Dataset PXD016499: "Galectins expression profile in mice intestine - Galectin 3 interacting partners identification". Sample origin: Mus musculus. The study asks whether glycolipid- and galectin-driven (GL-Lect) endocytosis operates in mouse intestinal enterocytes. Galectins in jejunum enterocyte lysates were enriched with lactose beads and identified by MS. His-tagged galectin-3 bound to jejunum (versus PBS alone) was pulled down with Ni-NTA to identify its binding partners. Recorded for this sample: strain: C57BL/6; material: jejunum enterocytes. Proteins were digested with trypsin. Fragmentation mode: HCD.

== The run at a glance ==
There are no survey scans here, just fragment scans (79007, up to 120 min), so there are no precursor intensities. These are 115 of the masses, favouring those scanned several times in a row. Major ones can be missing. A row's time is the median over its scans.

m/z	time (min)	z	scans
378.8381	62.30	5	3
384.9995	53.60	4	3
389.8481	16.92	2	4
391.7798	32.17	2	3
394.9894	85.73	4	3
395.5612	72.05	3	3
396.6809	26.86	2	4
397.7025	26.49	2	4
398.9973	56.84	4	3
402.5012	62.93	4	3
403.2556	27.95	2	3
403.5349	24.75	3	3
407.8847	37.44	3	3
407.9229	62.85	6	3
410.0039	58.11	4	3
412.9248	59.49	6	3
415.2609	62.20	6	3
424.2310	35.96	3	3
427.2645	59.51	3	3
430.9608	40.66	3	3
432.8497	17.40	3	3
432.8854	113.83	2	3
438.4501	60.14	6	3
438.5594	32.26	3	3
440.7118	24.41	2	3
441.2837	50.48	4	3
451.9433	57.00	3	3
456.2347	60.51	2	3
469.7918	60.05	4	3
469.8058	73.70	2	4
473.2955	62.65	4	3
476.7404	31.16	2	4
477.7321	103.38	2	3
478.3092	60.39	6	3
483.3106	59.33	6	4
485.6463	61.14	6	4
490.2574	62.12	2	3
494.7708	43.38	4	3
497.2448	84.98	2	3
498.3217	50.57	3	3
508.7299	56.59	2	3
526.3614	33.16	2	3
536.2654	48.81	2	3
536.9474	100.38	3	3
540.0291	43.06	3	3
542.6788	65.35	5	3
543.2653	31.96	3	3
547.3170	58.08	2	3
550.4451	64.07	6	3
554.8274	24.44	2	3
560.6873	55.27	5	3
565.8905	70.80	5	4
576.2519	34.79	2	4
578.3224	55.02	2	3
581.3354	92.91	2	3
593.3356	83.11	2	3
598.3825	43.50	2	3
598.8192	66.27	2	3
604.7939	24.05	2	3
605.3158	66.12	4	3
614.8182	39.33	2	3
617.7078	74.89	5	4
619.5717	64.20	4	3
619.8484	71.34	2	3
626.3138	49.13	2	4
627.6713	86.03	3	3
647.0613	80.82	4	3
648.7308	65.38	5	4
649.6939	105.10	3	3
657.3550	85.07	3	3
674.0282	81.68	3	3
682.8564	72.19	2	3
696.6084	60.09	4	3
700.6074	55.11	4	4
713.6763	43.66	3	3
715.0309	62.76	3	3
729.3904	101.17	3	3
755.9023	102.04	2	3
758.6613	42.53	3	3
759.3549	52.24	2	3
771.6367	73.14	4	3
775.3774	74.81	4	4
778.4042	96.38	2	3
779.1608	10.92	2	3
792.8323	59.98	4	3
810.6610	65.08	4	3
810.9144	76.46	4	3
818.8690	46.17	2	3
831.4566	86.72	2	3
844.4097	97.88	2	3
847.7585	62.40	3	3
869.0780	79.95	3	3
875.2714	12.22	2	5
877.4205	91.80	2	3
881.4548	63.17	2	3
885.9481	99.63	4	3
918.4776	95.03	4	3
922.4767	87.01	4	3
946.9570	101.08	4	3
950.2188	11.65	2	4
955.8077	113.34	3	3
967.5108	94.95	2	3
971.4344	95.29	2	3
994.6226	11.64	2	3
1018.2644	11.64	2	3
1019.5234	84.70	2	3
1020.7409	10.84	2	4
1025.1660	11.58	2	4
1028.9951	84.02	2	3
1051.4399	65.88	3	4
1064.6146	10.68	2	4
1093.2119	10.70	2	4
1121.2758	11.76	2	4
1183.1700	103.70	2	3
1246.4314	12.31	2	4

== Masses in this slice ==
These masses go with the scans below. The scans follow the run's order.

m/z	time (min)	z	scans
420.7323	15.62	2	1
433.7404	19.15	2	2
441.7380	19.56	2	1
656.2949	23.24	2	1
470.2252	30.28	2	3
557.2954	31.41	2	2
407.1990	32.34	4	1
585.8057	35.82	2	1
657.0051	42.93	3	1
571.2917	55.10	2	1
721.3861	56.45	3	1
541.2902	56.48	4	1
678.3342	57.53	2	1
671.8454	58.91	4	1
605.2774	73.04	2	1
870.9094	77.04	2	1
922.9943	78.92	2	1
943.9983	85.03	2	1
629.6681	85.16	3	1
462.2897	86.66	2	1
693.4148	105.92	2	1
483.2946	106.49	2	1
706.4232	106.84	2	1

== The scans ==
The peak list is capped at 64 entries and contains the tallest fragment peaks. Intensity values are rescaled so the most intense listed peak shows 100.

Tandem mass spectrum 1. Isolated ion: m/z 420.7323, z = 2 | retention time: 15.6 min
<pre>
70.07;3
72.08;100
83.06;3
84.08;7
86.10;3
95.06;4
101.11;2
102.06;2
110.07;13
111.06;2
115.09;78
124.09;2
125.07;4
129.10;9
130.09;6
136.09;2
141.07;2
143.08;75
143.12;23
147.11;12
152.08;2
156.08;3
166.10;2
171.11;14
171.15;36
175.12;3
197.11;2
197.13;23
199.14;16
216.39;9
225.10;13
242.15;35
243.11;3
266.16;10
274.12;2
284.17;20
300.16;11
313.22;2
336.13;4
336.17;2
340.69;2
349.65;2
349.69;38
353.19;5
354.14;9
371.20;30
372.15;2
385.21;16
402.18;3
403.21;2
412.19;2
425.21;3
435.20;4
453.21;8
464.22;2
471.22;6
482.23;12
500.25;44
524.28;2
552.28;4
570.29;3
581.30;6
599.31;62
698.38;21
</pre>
Putative peptide: AAVVESHK - confident, 99%
Fragment matches: [(72.08, "imm(V)"), (84.08, "imm(K-NH3)"), (101.11, "imm(K)"), (102.06, "imm(E)"), (110.07, "imm(H)"), (115.09, "a_2"), (125.07, "b_2-H2O"), (129.10, "y_1-H2O"), (130.09, "y_1-NH3"), (143.08, "b_2"), (143.12, "int. AV-CO"), (147.11, "y_1"), (171.11, "int. AV"), (171.15, "int. VV-CO"), (199.14, "int. VV"), (225.10, "int. SH"), (242.15, "b_3"), (266.16, "y_2-H2O"), (284.17, "y_2"), (300.16, "y_5(2+)"), (336.13, "int. ESH-H2O"), (340.69, "y_6-H2O(2+)"), (349.69, "y_6(2+)"), (353.19, "y_3-H2O"), (354.14, "int. ESH"), (371.20, "y_3"), (385.21, "y_7(2+)"), (453.21, "int. VESH"), (482.23, "y_4-H2O"), (500.25, "y_4"), (581.30, "y_5-H2O"), (599.31, "y_5"), (698.38, "y_6")]

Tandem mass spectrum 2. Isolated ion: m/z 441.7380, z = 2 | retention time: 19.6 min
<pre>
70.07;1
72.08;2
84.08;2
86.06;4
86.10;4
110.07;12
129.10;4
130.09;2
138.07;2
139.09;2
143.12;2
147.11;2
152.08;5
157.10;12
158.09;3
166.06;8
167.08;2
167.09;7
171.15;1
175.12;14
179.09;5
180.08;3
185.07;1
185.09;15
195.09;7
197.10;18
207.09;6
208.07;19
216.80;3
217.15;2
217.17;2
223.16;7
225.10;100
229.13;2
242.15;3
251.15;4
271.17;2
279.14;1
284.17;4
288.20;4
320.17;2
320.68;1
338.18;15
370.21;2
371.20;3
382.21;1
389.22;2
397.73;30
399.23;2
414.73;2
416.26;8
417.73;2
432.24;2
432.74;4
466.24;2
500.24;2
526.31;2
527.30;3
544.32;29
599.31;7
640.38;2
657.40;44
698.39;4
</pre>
Compared with scan 1, this peptide measures about 42.01 Da heavier. Recurring here: that scan's y_1, y_3, y_4 and y_6. Moved by the same mass: that scan's b_2 to 185.09, b_3 to 284.17.
Putative peptide: [+42.0106]-AAVVESHK - leaning, 65%
Fragment matches: [(72.08, "imm(V)"), (84.08, "imm(K-NH3)"), (86.06, "a_1"), (110.07, "imm(H)"), (129.10, "y_1-H2O"), (130.09, "y_1-NH3"), (147.11, "y_1"), (157.10, "a_2"), (167.08, "b_2-H2O"), (185.09, "b_2"), (284.17, "b_3"), (371.20, "y_3"), (432.74, "parent-H2O(2+)"), (500.24, "y_4"), (599.31, "b_6"), (698.39, "y_6")]

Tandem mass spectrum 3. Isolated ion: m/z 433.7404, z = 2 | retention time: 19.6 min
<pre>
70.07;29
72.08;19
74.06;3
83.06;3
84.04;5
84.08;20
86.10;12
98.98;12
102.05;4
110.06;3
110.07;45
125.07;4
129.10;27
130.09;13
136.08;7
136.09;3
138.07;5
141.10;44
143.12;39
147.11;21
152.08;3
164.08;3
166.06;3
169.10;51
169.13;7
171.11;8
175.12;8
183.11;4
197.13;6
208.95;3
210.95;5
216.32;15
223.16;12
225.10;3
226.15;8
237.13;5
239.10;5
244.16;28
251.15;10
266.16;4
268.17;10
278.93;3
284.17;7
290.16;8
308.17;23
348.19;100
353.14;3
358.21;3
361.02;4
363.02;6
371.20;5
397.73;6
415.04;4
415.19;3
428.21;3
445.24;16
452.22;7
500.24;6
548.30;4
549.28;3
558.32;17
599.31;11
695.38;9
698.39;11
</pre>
Relative to scan 1, the neutral mass is about 26.02 Da heavier. The peaks in common include that scan's y_1, y_2, y_3, y_4, y_5 and y_6. Moved by the same mass: scan 1's b_2 to 169.10, b_3 to 268.17.
Putative peptide: [+26.0157]-AAVVESHK - leaning, 80%
Fragment matches: [(70.07, "a_1"), (72.08, "imm(V)"), (84.04, "imm(E-H2O)"), (84.08, "imm(K-NH3)"), (102.05, "imm(E)"), (110.07, "imm(H)"), (129.10, "y_1-H2O"), (130.09, "y_1-NH3"), (141.10, "a_2"), (147.11, "y_1"), (169.10, "b_2"), (266.16, "y_2-H2O"), (268.17, "b_3"), (284.17, "y_2"), (371.20, "y_3"), (500.24, "y_4"), (599.31, "y_5"), (698.39, "y_6")]

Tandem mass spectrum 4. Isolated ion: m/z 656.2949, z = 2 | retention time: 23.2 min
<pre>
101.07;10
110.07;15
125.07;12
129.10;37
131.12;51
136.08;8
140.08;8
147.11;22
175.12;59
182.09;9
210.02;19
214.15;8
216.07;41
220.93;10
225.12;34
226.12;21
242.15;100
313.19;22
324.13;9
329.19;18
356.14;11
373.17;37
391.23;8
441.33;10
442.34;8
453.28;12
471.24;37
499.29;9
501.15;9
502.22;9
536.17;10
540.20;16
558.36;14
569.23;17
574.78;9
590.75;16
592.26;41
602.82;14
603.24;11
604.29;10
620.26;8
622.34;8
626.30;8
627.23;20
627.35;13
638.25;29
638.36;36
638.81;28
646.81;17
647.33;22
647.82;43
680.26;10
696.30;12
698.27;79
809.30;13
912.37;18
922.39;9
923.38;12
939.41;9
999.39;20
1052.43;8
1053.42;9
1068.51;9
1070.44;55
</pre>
Putative peptide: LQASSEGHEPQE - fairly confident, 85%
Fragment matches: [(101.07, "imm(Q)"), (110.07, "imm(H)"), (214.15, "a_2"), (225.12, "b_2-NH3"), (242.15, "b_2"), (313.19, "b_3"), (324.13, "int. EGH"), (356.14, "y_3-NH3"), (373.17, "y_3"), (590.75, "y_11-H2O(2+)"), (696.30, "y_6"), (912.37, "y_8"), (922.39, "b_9-NH3"), (939.41, "b_9"), (999.39, "y_9"), (1052.43, "y_10-H2O"), (1053.42, "y_10-NH3"), (1070.44, "y_10")]

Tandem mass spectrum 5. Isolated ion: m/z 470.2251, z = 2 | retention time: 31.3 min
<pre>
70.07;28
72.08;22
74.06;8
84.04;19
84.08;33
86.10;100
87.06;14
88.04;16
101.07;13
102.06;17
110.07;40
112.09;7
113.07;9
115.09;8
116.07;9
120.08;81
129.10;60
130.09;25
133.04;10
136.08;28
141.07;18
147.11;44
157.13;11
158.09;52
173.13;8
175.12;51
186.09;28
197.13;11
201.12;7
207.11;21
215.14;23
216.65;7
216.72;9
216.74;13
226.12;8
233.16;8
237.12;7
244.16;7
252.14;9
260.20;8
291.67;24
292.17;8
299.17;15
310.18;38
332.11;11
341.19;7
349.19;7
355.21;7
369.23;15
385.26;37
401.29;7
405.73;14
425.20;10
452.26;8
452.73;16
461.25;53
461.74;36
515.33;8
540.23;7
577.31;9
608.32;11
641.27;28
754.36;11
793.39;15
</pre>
Putative peptide: NAITDDYK - confident, 99%
Fragment matches: [(74.06, "imm(T)"), (84.08, "imm(K-NH3)"), (86.10, "imm(L/I)"), (87.06, "a_1"), (88.04, "imm(D)"), (129.10, "y_1-H2O"), (130.09, "y_1-NH3"), (136.08, "imm(Y)"), (147.11, "y_1"), (158.09, "a_2"), (186.09, "b_2"), (299.17, "b_3"), (310.18, "y_2"), (332.11, "int. TDD"), (425.20, "y_3"), (540.23, "y_4"), (641.27, "y_5"), (754.36, "y_6")]

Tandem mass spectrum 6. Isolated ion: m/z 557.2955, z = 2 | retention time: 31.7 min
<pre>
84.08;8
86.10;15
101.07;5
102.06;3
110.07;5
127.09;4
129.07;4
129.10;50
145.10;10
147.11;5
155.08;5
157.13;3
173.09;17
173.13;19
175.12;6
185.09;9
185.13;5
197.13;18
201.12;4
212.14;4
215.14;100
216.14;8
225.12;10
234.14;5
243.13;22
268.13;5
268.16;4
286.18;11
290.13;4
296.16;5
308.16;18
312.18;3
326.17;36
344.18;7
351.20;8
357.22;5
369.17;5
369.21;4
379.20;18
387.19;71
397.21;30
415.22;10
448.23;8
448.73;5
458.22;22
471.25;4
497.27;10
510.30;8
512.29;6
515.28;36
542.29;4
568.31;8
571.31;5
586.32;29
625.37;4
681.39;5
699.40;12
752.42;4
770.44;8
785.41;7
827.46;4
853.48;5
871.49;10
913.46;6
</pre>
Putative peptide: SIQC[+57.0215]LTVHR - fairly confident, 90%
Fragment matches: [(86.10, "imm(L/I)"), (101.07, "imm(Q)"), (110.07, "imm(H)"), (173.13, "a_2"), (175.12, "y_1"), (201.12, "b_2"), (312.18, "y_2"), (448.23, "y_7-H2O(2+)"), (448.73, "y_7-NH3(2+)"), (512.29, "y_4"), (625.37, "y_5"), (785.41, "y_6"), (913.46, "y_7")]

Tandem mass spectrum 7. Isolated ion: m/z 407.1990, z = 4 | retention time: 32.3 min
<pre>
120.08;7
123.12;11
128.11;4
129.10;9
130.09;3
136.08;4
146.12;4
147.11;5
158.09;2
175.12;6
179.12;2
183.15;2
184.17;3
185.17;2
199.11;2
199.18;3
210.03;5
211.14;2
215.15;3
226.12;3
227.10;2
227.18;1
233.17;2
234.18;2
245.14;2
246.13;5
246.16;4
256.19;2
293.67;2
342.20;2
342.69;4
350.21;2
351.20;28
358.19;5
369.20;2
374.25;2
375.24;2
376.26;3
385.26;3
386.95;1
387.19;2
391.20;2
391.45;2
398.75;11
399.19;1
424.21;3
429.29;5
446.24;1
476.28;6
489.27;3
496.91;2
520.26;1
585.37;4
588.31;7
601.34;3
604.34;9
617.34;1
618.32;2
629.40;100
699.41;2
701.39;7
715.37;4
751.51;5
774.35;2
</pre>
Putative peptide: M[+15.9949]AFRYPEPEDKAR - fairly confident, 90%
Fragment matches: [(120.08, "imm(F)"), (136.08, "imm(Y)"), (158.09, "y_1-NH3"), (175.12, "y_1"), (179.12, "y_3-NH3(2+)"), (245.14, "y_4(2+)"), (246.16, "y_2"), (358.19, "y_6(2+)"), (374.25, "y_3"), (391.20, "parent-CH4SO(4+)"), (391.45, "parent-CH4SO(4+) iso1"), (489.27, "y_4"), (618.32, "y_5"), (715.37, "y_6")]
Probably mixed in: LPQTLSR (2+), giving b_2 211.14, y_3 375.24, y_4 476.28, y_5 604.34, y_6 701.39

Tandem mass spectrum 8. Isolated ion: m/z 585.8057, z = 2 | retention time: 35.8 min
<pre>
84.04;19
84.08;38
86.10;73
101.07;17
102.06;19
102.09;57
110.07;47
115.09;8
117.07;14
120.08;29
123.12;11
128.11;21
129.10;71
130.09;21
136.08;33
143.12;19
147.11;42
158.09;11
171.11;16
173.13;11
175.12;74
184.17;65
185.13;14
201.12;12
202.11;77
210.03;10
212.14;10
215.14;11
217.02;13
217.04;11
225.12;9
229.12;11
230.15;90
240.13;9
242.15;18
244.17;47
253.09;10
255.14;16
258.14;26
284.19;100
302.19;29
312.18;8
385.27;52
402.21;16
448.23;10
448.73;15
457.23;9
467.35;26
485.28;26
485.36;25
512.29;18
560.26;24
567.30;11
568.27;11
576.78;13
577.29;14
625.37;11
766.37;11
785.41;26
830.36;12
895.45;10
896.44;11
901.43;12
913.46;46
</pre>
Compared with scan 6, the neutral mass is about 57.02 Da heavier. Recurring here: scan 6's y_1, y_2, y_4, y_5, y_6 and y_7. Shifted by that mass: that scan's b_2 to 258.14.
Putative peptide: [+57.0215]-SIQC[+57.0215]LTVHR - tentative, 50%
Fragment matches: [(84.04, "imm(Q-NH3)"), (86.10, "imm(L/I)"), (101.07, "imm(Q)"), (110.07, "imm(H)"), (117.07, "a_1"), (158.09, "y_1-NH3"), (175.12, "y_1"), (230.15, "a_2"), (240.13, "b_2-H2O"), (258.14, "b_2"), (312.18, "y_2"), (448.23, "y_7-H2O(2+)"), (448.73, "y_7-NH3(2+)"), (457.23, "y_7(2+)"), (512.29, "y_4"), (577.29, "parent-NH3(2+)"), (625.37, "y_5"), (785.41, "y_6"), (895.45, "y_7-H2O"), (896.44, "y_7-NH3"), (913.46, "y_7")]

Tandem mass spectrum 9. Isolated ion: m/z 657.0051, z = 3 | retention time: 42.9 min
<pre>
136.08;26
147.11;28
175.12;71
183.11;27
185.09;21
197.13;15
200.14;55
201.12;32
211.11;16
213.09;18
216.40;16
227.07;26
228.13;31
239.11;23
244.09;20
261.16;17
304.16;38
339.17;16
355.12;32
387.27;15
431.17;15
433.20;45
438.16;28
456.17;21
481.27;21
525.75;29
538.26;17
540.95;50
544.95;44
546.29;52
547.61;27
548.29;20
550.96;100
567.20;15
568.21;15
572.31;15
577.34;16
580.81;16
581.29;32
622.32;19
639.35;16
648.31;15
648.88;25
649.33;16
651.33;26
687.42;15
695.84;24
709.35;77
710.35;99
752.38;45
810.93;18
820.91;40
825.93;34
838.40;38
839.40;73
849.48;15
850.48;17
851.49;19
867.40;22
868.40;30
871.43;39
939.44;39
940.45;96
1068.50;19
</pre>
Putative peptide: NLTHIDDQNLRPYQGGK - fairly confident, 90%
Fragment matches: [(136.08, "imm(Y)"), (147.11, "y_1"), (200.14, "a_2"), (211.11, "b_2-NH3"), (228.13, "b_2"), (261.16, "y_3"), (339.17, "b_6-NH3(2+)"), (547.61, "y_14(3+)"), (580.81, "y_10(2+)"), (581.29, "y_15(3+)"), (649.33, "y_6"), (651.33, "parent-NH3(3+)"), (695.84, "y_12(2+)"), (752.38, "y_13(2+)"), (820.91, "y_14(2+)"), (871.43, "y_15(2+)")]
Probably mixed in: EDQTEYLEER (2+), giving y_1 175.12, y_2 304.16, y_3 433.20, y_4 546.29, y_5 709.35, y_6 838.40, y_7 939.44

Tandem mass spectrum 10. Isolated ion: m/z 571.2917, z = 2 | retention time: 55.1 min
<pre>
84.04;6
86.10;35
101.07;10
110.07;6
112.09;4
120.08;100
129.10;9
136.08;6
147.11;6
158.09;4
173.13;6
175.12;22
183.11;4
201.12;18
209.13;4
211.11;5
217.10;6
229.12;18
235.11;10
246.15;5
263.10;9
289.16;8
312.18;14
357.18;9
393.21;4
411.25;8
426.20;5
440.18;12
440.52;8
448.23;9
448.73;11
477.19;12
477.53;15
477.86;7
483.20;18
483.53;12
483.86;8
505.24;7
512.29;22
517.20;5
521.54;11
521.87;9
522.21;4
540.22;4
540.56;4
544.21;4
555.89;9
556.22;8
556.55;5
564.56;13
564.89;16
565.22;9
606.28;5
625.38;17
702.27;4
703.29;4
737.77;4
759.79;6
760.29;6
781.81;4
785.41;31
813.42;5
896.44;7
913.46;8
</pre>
Against scan 6, the neutral mass is about 27.99 Da heavier. The peaks in common include that scan's y_1, y_2, y_4, y_5, y_6 and y_7. Moved by the same mass: that scan's b_2 to 229.12.
Putative peptide: [+27.9949]-SIQC[+57.0215]LTVHR - leaning, 75%; alternatively S[+27.9949]IQC[+57.0215]LTVHR - doubtful, 10%
Fragment matches for the leading candidate: [(84.04, "imm(Q-NH3)"), (86.10, "imm(L/I)"), (101.07, "imm(Q)"), (110.07, "imm(H)"), (112.09, "imm(R-NH3)"), (158.09, "y_1-NH3"), (175.12, "y_1"), (201.12, "a_2"), (211.11, "b_2-H2O"), (229.12, "b_2"), (312.18, "y_2"), (357.18, "b_3"), (393.21, "y_6(2+)"), (411.25, "y_3"), (448.23, "y_7-H2O(2+)"), (448.73, "y_7-NH3(2+)"), (512.29, "y_4"), (517.20, "b_4"), (625.38, "y_5"), (785.41, "y_6"), (896.44, "y_7-NH3"), (913.46, "y_7")]

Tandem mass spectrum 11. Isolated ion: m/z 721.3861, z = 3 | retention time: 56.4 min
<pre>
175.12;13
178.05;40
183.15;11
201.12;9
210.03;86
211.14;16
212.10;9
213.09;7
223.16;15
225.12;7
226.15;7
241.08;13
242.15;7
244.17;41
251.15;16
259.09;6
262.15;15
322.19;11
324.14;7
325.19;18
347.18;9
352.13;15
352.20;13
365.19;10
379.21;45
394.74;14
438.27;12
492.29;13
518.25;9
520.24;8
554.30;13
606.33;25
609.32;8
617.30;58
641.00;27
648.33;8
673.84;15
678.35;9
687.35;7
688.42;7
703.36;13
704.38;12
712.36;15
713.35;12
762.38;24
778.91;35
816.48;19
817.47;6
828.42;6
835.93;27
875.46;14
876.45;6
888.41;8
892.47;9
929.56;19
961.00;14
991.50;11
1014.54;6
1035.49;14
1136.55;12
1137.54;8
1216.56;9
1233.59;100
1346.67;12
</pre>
Putative peptide: LQHINPLLPTC[+57.0215]LNKEESR - confident, 99%
Fragment matches: [(175.12, "y_1"), (183.15, "int. PL-CO"), (211.14, "int. PL"), (212.10, "int. NP"), (223.16, "int. HI-CO"), (225.12, "b_2-NH3"), (241.08, "int. EE-H2O"), (242.15, "b_2"), (251.15, "int. HI"), (259.09, "int. EE"), (262.15, "y_2"), (325.19, "int. INP"), (352.20, "b_6(2+)"), (365.19, "int. HIN"), (379.21, "b_3"), (438.27, "int. INPL"), (492.29, "b_4"), (518.25, "y_8(2+)"), (520.24, "y_4"), (606.33, "b_5"), (617.30, "y_10(2+)"), (641.00, "y_16(3+)"), (648.33, "y_5"), (673.84, "y_11(2+)"), (762.38, "y_6"), (778.91, "y_13(2+)"), (816.48, "b_7"), (835.93, "y_14(2+)"), (875.46, "y_7"), (892.47, "y_15(2+)"), (929.56, "b_8"), (961.00, "y_16(2+)"), (1035.49, "y_8"), (1136.55, "y_9"), (1216.56, "y_10-NH3"), (1233.59, "y_10"), (1346.67, "y_11")]

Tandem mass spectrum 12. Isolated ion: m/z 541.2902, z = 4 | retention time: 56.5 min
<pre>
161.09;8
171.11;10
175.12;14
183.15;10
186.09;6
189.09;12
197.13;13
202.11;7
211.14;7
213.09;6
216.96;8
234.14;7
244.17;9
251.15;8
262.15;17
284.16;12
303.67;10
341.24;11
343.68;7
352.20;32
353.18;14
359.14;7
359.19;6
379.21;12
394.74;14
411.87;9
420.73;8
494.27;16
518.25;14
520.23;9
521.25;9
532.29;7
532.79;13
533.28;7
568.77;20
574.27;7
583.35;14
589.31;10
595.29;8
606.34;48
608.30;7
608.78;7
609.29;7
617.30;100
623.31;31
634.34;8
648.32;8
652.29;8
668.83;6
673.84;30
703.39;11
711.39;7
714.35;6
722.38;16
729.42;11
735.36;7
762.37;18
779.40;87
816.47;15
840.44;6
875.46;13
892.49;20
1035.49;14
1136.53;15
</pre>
The same neutral mass as scan 11, at another charge and at about the same time. Recurring here: that scan's y_5, y_6, y_7, y_8, y_8(2+), y_9, y_10(2+) and y_11(2+).
Putative peptide: LQHINPLLPTC[+57.0215]LNKEESR - confident, 99%
Fragment matches: [(175.12, "y_1"), (183.15, "int. PL-CO"), (211.14, "int. PL"), (251.15, "int. HI"), (262.15, "y_2"), (303.67, "b_5(2+)"), (343.68, "b_6-NH3(2+)"), (352.20, "b_6(2+)"), (359.14, "int. PTC[+57.0215]"), (379.21, "b_3"), (411.87, "y_10(3+)"), (518.25, "y_8(2+)"), (520.23, "y_4"), (568.77, "y_9(2+)"), (589.31, "b_5-NH3"), (606.34, "b_5"), (608.30, "y_10-H2O(2+)"), (608.78, "y_10-NH3(2+)"), (617.30, "y_10(2+)"), (634.34, "b_16(3+)"), (648.32, "y_5"), (673.84, "y_11(2+)"), (703.39, "b_6"), (762.37, "y_6"), (816.47, "b_7"), (875.46, "y_7"), (1035.49, "y_8"), (1136.53, "y_9")]

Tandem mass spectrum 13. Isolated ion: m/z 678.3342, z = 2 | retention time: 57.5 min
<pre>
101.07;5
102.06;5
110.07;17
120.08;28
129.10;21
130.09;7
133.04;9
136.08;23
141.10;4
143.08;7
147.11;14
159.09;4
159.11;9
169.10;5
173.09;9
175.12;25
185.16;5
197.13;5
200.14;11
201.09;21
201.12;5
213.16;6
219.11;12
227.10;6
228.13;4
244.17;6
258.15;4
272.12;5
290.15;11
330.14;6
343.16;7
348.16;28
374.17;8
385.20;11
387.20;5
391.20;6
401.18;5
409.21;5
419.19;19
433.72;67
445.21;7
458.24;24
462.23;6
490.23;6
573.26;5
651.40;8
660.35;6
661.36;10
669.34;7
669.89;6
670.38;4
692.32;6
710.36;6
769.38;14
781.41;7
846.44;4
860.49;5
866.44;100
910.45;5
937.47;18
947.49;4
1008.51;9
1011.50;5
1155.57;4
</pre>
Putative peptide: AEFAAPPVDAPDR - confident, 99%
Fragment matches: [(102.06, "imm(E)"), (120.08, "imm(F)"), (141.10, "int. AP-CO"), (143.08, "int. AA"), (169.10, "int. AP"), (173.09, "a_2"), (175.12, "y_1"), (197.13, "int. PV"), (201.09, "b_2"), (219.11, "int. FA"), (290.15, "y_2"), (330.14, "b_3-H2O"), (348.16, "b_3"), (385.20, "y_7(2+)"), (387.20, "y_3"), (391.20, "a_4"), (401.18, "b_4-H2O"), (409.21, "int. PPVD"), (419.19, "b_4"), (433.72, "y_8(2+)"), (458.24, "y_4"), (462.23, "a_5"), (490.23, "b_5"), (573.26, "y_5"), (769.38, "y_7"), (866.44, "y_8"), (937.47, "y_9"), (1008.51, "y_10"), (1155.57, "y_11")]

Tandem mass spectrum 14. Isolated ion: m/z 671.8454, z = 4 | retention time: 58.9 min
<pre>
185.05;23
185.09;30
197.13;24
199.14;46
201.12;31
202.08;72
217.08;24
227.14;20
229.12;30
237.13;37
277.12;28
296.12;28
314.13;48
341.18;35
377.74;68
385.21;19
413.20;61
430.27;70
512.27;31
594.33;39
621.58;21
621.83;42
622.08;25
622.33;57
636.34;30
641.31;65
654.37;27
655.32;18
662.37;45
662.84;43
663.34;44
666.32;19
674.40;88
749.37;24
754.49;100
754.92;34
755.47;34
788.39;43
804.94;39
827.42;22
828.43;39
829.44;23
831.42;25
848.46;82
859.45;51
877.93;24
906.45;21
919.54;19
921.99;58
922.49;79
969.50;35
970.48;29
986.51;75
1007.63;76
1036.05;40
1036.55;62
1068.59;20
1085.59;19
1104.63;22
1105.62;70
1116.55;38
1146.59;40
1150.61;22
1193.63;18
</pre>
Putative peptide: SNPSEVVEFSTC[+57.0215]PDKPGVPVKPSVK - confident, 99%
Fragment matches: [(185.05, "b_2-NH3"), (202.08, "b_2"), (296.12, "int. PSE-H2O"), (314.13, "int. PSE"), (341.18, "int. PDK"), (377.74, "y_7(2+)"), (413.20, "int. PSEV"), (430.27, "y_4"), (512.27, "int. PSEVV"), (594.33, "int. PDKPGV"), (621.58, "y_23(4+)"), (621.83, "y_23(4+) iso1"), (622.08, "y_23(4+) iso2"), (622.33, "y_23(4+) iso3"), (641.31, "int. PSEVVE"), (674.40, "y_13(2+)"), (804.94, "y_15(2+)"), (828.43, "y_23(3+)"), (848.46, "y_16(2+)"), (921.99, "y_17(2+)"), (922.49, "y_17(2+) iso1"), (986.51, "y_18(2+)"), (1007.63, "y_10"), (1036.05, "y_19(2+)"), (1036.55, "y_19(2+) iso1"), (1085.59, "y_20(2+)")]

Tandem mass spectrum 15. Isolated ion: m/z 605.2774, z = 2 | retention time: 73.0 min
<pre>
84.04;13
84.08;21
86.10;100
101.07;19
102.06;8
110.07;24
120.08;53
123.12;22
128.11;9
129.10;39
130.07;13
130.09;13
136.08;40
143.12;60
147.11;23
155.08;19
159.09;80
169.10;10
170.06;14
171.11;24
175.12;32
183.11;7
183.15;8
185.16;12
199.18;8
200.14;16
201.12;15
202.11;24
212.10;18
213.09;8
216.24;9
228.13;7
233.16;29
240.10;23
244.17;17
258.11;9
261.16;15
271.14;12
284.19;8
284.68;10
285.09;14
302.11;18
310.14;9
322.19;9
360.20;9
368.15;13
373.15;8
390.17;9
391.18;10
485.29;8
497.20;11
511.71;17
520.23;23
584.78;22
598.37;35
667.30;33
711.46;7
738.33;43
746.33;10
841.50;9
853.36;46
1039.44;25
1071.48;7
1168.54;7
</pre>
Putative peptide: AVWDAFC[+57.0215]ANR - confident, 99%
Fragment matches: [(120.08, "imm(F)"), (143.12, "a_2"), (159.09, "imm(W)"), (171.11, "b_2"), (175.12, "y_1"), (360.20, "y_3"), (373.15, "int. WDA"), (511.71, "y_8-NH3(2+)"), (520.23, "y_4"), (667.30, "y_5"), (738.33, "y_6"), (853.36, "y_7"), (1039.44, "y_8")]

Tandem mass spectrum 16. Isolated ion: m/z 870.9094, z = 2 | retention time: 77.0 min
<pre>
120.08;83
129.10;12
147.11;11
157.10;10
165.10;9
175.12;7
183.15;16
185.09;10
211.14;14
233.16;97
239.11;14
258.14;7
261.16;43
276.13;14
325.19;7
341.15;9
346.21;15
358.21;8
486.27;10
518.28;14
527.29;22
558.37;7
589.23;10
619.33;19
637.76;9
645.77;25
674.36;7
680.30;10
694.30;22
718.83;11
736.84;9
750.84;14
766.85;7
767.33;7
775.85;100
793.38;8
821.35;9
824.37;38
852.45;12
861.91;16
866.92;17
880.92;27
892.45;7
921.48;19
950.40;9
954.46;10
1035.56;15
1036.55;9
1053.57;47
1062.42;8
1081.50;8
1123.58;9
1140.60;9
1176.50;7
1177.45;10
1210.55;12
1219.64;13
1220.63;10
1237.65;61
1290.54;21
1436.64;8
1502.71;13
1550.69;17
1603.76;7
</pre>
Putative peptide: HTYSEWYNFIQPR - fairly confident, 90%
Fragment matches: [(120.08, "imm(F)"), (175.12, "y_1"), (239.11, "b_2"), (793.38, "y_12-H2O(2+)"), (861.91, "parent-H2O(2+)"), (1123.58, "y_8"), (1502.71, "y_11"), (1603.76, "y_12")]

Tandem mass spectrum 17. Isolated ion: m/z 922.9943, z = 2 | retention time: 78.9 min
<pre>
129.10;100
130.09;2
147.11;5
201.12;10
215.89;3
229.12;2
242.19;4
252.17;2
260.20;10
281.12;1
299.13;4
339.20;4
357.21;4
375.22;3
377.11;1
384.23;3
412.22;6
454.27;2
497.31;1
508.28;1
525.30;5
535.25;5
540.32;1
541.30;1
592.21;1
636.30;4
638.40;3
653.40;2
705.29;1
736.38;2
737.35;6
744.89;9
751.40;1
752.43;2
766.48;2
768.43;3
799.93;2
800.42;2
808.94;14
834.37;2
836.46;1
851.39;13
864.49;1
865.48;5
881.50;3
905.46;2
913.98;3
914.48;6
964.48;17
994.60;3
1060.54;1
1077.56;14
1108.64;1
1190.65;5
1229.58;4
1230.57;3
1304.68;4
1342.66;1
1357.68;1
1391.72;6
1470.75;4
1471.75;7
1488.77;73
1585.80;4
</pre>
Putative peptide: DLKPSNLLLNTTC[+57.0215]DLK - tentative, 50%; alternatively DLKPSNLLINTTC[+57.0215]DLK - tentative, 50%
Fragment matches for the leading candidate: [(129.10, "y_1-H2O"), (130.09, "y_1-NH3"), (147.11, "y_1"), (201.12, "a_2"), (229.12, "b_2"), (242.19, "y_2-H2O"), (260.20, "y_2"), (281.12, "int. PSN-H2O"), (299.13, "int. PSN"), (339.20, "b_3-H2O"), (357.21, "b_3"), (375.22, "y_3"), (377.11, "int. TC[+57.0215]D"), (412.22, "int. PSNL"), (454.27, "b_4"), (525.30, "int. PSNLL"), (535.25, "y_4"), (541.30, "b_5"), (636.30, "y_5"), (736.38, "y_13-NH3(2+)"), (737.35, "y_6"), (744.89, "y_13(2+)"), (751.40, "b_7-NH3"), (768.43, "b_7"), (799.93, "y_14-H2O(2+)"), (800.42, "y_14-NH3(2+)"), (808.94, "y_14(2+)"), (834.37, "y_7-NH3"), (851.39, "y_7"), (864.49, "b_8-NH3"), (865.48, "y_15(2+)"), (881.50, "b_8"), (913.98, "parent-H2O(2+)"), (914.48, "parent-NH3(2+)"), (964.48, "y_8"), (994.60, "b_9"), (1060.54, "y_9-NH3"), (1077.56, "y_9"), (1108.64, "b_10"), (1190.65, "y_10"), (1304.68, "y_11"), (1391.72, "y_12"), (1470.75, "b_13"), (1471.75, "y_13-NH3"), (1488.77, "y_13"), (1585.80, "b_14")]

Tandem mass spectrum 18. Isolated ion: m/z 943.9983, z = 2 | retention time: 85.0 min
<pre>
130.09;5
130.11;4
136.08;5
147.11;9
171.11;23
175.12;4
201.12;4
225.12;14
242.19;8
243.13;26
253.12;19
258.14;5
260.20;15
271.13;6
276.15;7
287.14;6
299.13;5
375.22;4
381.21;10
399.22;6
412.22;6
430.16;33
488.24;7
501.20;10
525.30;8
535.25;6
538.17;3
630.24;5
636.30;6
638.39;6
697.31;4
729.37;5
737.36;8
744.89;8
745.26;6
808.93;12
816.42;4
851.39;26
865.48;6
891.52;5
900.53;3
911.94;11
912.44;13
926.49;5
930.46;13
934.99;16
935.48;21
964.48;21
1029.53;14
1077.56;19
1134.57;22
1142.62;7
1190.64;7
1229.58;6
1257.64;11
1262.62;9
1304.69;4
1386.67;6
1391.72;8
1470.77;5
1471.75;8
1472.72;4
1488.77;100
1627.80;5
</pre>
Putative peptide: [+42.0106]-DLKPSNLLLNTTC[+57.0215]DLK - tentative, 45%; alternatively [+42.0106]-DLKPSNLLINTTC[+57.0215]DLK - tentative, 45%
Fragment matches for the leading candidate: [(130.09, "y_1-NH3"), (147.11, "y_1"), (243.13, "a_2"), (253.12, "b_2-H2O"), (260.20, "y_2"), (271.13, "b_2"), (299.13, "int. PSN"), (375.22, "y_3"), (381.21, "b_3-H2O"), (399.22, "b_3"), (412.22, "int. PSNL"), (525.30, "int. PSNLL"), (535.25, "y_4"), (636.30, "y_5"), (638.39, "int. PSNLLL"), (744.89, "y_13(2+)"), (808.93, "y_14(2+)"), (851.39, "y_7"), (865.48, "y_15(2+)"), (934.99, "parent-H2O(2+)"), (935.48, "parent-NH3(2+)"), (964.48, "y_8"), (1077.56, "y_9"), (1190.64, "y_10"), (1304.69, "y_11"), (1391.72, "y_12"), (1470.77, "y_13-H2O"), (1471.75, "y_13-NH3"), (1488.77, "y_13"), (1627.80, "b_14")]

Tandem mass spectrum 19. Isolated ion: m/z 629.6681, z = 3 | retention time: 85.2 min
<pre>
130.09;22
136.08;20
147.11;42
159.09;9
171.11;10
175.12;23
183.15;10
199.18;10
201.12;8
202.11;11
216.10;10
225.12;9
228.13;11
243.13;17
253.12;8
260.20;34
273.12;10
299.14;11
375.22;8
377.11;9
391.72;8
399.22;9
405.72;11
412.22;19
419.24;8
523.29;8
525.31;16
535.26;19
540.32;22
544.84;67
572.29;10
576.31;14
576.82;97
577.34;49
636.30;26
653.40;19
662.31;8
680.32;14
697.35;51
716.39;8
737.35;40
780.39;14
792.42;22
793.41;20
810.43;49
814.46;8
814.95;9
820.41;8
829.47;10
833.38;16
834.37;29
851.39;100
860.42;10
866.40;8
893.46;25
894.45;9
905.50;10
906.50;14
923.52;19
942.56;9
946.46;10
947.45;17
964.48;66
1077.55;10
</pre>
Putative peptide: [+42.0106]-DLKPSNLLLNTTC[+57.0215]DLK - tentative, 40%; alternatively [+42.0106]-DLKPSNLLINTTC[+57.0215]DLK - tentative, 40%
Fragment matches for the leading candidate: [(130.09, "y_1-NH3"), (147.11, "y_1"), (216.10, "int. NT"), (228.13, "int. NL"), (243.13, "a_2"), (253.12, "b_2-H2O"), (260.20, "y_2"), (299.14, "int. PSN"), (375.22, "y_3"), (377.11, "int. TC[+57.0215]D"), (399.22, "b_3"), (405.72, "b_7(2+)"), (412.22, "int. PSNL"), (535.26, "y_4"), (636.30, "y_5"), (680.32, "b_6-NH3"), (697.35, "b_6"), (737.35, "y_6"), (792.42, "b_7-H2O"), (793.41, "b_7-NH3"), (810.43, "b_7"), (833.38, "y_7-H2O"), (834.37, "y_7-NH3"), (851.39, "y_7"), (905.50, "b_8-H2O"), (906.50, "b_8-NH3"), (923.52, "b_8"), (946.46, "y_8-H2O"), (947.45, "y_8-NH3"), (964.48, "y_8"), (1077.55, "y_9")]

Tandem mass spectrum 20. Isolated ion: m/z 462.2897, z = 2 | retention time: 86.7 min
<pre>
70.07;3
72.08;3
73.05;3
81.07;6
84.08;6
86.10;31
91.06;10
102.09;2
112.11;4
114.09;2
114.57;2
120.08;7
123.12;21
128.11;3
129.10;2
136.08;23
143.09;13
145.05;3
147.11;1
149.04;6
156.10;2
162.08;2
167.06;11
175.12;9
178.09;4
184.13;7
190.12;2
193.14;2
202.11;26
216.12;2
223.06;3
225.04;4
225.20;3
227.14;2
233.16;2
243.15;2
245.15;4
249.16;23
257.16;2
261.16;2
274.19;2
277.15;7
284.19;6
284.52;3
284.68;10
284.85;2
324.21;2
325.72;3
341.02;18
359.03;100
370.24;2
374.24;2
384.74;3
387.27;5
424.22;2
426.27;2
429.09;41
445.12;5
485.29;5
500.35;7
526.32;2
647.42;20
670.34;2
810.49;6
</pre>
Putative peptide: IYFLLVR - confident, 99%
Fragment matches: [(72.08, "imm(V)"), (86.10, "imm(L/I)"), (120.08, "imm(F)"), (136.08, "imm(Y)"), (175.12, "y_1"), (249.16, "a_2"), (257.16, "y_2-NH3"), (274.19, "y_2"), (277.15, "b_2"), (324.21, "y_5(2+)"), (370.24, "y_3-NH3"), (374.24, "int. FLL"), (387.27, "y_3"), (424.22, "b_3"), (500.35, "y_4"), (647.42, "y_5"), (810.49, "y_6")]

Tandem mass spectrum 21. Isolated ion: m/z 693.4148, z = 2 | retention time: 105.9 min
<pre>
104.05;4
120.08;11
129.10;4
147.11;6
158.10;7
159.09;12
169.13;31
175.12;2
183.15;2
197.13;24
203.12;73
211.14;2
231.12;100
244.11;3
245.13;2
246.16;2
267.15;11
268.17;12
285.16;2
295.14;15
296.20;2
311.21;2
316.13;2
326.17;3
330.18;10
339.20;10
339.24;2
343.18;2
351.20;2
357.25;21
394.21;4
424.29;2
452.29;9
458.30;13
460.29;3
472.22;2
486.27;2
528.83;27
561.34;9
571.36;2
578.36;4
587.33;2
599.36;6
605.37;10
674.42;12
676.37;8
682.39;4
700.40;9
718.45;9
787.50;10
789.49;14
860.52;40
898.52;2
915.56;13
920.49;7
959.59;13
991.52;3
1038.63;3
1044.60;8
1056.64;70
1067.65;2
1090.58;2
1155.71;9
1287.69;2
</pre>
Putative peptide: MVVPVAALFTPLK - confident, 99%
Fragment matches: [(104.05, "imm(M)"), (120.08, "imm(F)"), (129.10, "y_1-H2O"), (147.11, "y_1"), (169.13, "int. VP-CO"), (183.15, "int. PL-CO"), (197.13, "int. VP"), (203.12, "a_2"), (211.14, "int. PL"), (231.12, "b_2"), (268.17, "int. PVA"), (296.20, "int. VVP"), (330.18, "b_3"), (339.20, "int. PVAA"), (339.24, "y_3-H2O"), (357.25, "y_3"), (452.29, "int. PVAAL"), (458.30, "y_4"), (528.83, "y_10(2+)"), (578.36, "y_11(2+)"), (599.36, "int. PVAALF"), (605.37, "y_5"), (718.45, "y_6"), (789.49, "y_7"), (860.52, "y_8"), (959.59, "y_9"), (1038.63, "y_10-H2O"), (1056.64, "y_10"), (1155.71, "y_11")]

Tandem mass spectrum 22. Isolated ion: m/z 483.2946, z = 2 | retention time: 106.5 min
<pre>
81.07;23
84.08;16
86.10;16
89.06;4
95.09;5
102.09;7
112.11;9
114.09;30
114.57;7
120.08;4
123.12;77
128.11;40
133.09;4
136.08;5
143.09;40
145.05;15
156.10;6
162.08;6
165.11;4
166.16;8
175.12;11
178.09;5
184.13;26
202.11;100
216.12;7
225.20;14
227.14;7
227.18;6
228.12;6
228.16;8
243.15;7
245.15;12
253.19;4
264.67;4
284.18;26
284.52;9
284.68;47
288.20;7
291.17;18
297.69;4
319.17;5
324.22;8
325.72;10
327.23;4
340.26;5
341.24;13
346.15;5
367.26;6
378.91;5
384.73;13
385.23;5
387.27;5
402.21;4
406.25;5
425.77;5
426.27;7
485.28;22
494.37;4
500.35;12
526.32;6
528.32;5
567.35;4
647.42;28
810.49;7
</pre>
Against scan 20, the neutral mass is about 42.01 Da heavier. Shared peaks include that scan's y_1, y_3, y_4, y_5, y_5(2+) and y_6. Moved by the same mass: scan 20's b_2 to 319.17.
Putative peptide: [+42.0106]-IYFLLVR - leaning, 65%
Fragment matches: [(86.10, "imm(L/I)"), (120.08, "imm(F)"), (128.11, "a_1"), (136.08, "imm(Y)"), (156.10, "b_1"), (175.12, "y_1"), (291.17, "a_2"), (319.17, "b_2"), (324.22, "y_5(2+)"), (387.27, "y_3"), (500.35, "y_4"), (647.42, "y_5"), (810.49, "y_6")]

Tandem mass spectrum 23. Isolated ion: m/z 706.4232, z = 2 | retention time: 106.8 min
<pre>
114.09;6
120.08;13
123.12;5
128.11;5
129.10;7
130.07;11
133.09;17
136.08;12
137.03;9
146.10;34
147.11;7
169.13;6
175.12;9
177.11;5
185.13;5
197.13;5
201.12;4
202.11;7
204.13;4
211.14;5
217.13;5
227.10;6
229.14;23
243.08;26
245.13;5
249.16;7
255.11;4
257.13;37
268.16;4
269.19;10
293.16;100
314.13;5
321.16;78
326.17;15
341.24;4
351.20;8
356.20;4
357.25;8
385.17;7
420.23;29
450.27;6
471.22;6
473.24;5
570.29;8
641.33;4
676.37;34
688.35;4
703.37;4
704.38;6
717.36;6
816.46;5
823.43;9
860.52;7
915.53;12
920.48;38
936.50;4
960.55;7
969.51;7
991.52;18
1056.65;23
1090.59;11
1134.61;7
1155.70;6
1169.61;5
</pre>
Putative peptide: [+26.0157]-MVVPVAALFTPLK - doubtful, 35%
Fragment matches: [(120.08, "imm(F)"), (129.10, "y_1-H2O"), (130.07, "a_1"), (147.11, "y_1"), (229.14, "a_2"), (257.13, "b_2"), (356.20, "b_3"), (357.25, "y_3"), (860.52, "y_8"), (1056.65, "y_10")]

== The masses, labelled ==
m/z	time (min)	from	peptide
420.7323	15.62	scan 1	AAVVESHK
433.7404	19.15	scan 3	[+26.0157]-AAVVESHK (uncertain)
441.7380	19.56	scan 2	[+42.0106]-AAVVESHK (uncertain)
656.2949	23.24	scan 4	LQASSEGHEPQE
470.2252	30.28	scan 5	NAITDDYK
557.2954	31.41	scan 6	SIQC[+57.0215]LTVHR
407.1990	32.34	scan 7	M[+15.9949]AFRYPEPEDKAR
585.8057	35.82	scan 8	[+57.0215]-SIQC[+57.0215]LTVHR (uncertain)
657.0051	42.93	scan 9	NLTHIDDQNLRPYQGGK
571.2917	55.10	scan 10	[+27.9949]-SIQC[+57.0215]LTVHR (site uncertain)
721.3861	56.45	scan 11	LQHINPLLPTC[+57.0215]LNKEESR
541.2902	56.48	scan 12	LQHINPLLPTC[+57.0215]LNKEESR
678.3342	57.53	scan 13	AEFAAPPVDAPDR
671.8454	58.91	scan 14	SNPSEVVEFSTC[+57.0215]PDKPGVPVKPSVK
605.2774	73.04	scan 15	AVWDAFC[+57.0215]ANR
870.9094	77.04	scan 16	HTYSEWYNFIQPR
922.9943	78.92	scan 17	DLKPSNLLLNTTC[+57.0215]DLK (I or L uncertain)
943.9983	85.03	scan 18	[+42.0106]-DLKPSNLLLNTTC[+57.0215]DLK (I or L uncertain)
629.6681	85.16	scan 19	[+42.0106]-DLKPSNLLLNTTC[+57.0215]DLK (only a guess)
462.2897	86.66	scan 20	IYFLLVR
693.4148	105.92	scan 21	MVVPVAALFTPLK
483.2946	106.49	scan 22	[+42.0106]-IYFLLVR (uncertain)
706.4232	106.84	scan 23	[+26.0157]-MVVPVAALFTPLK (only a guess)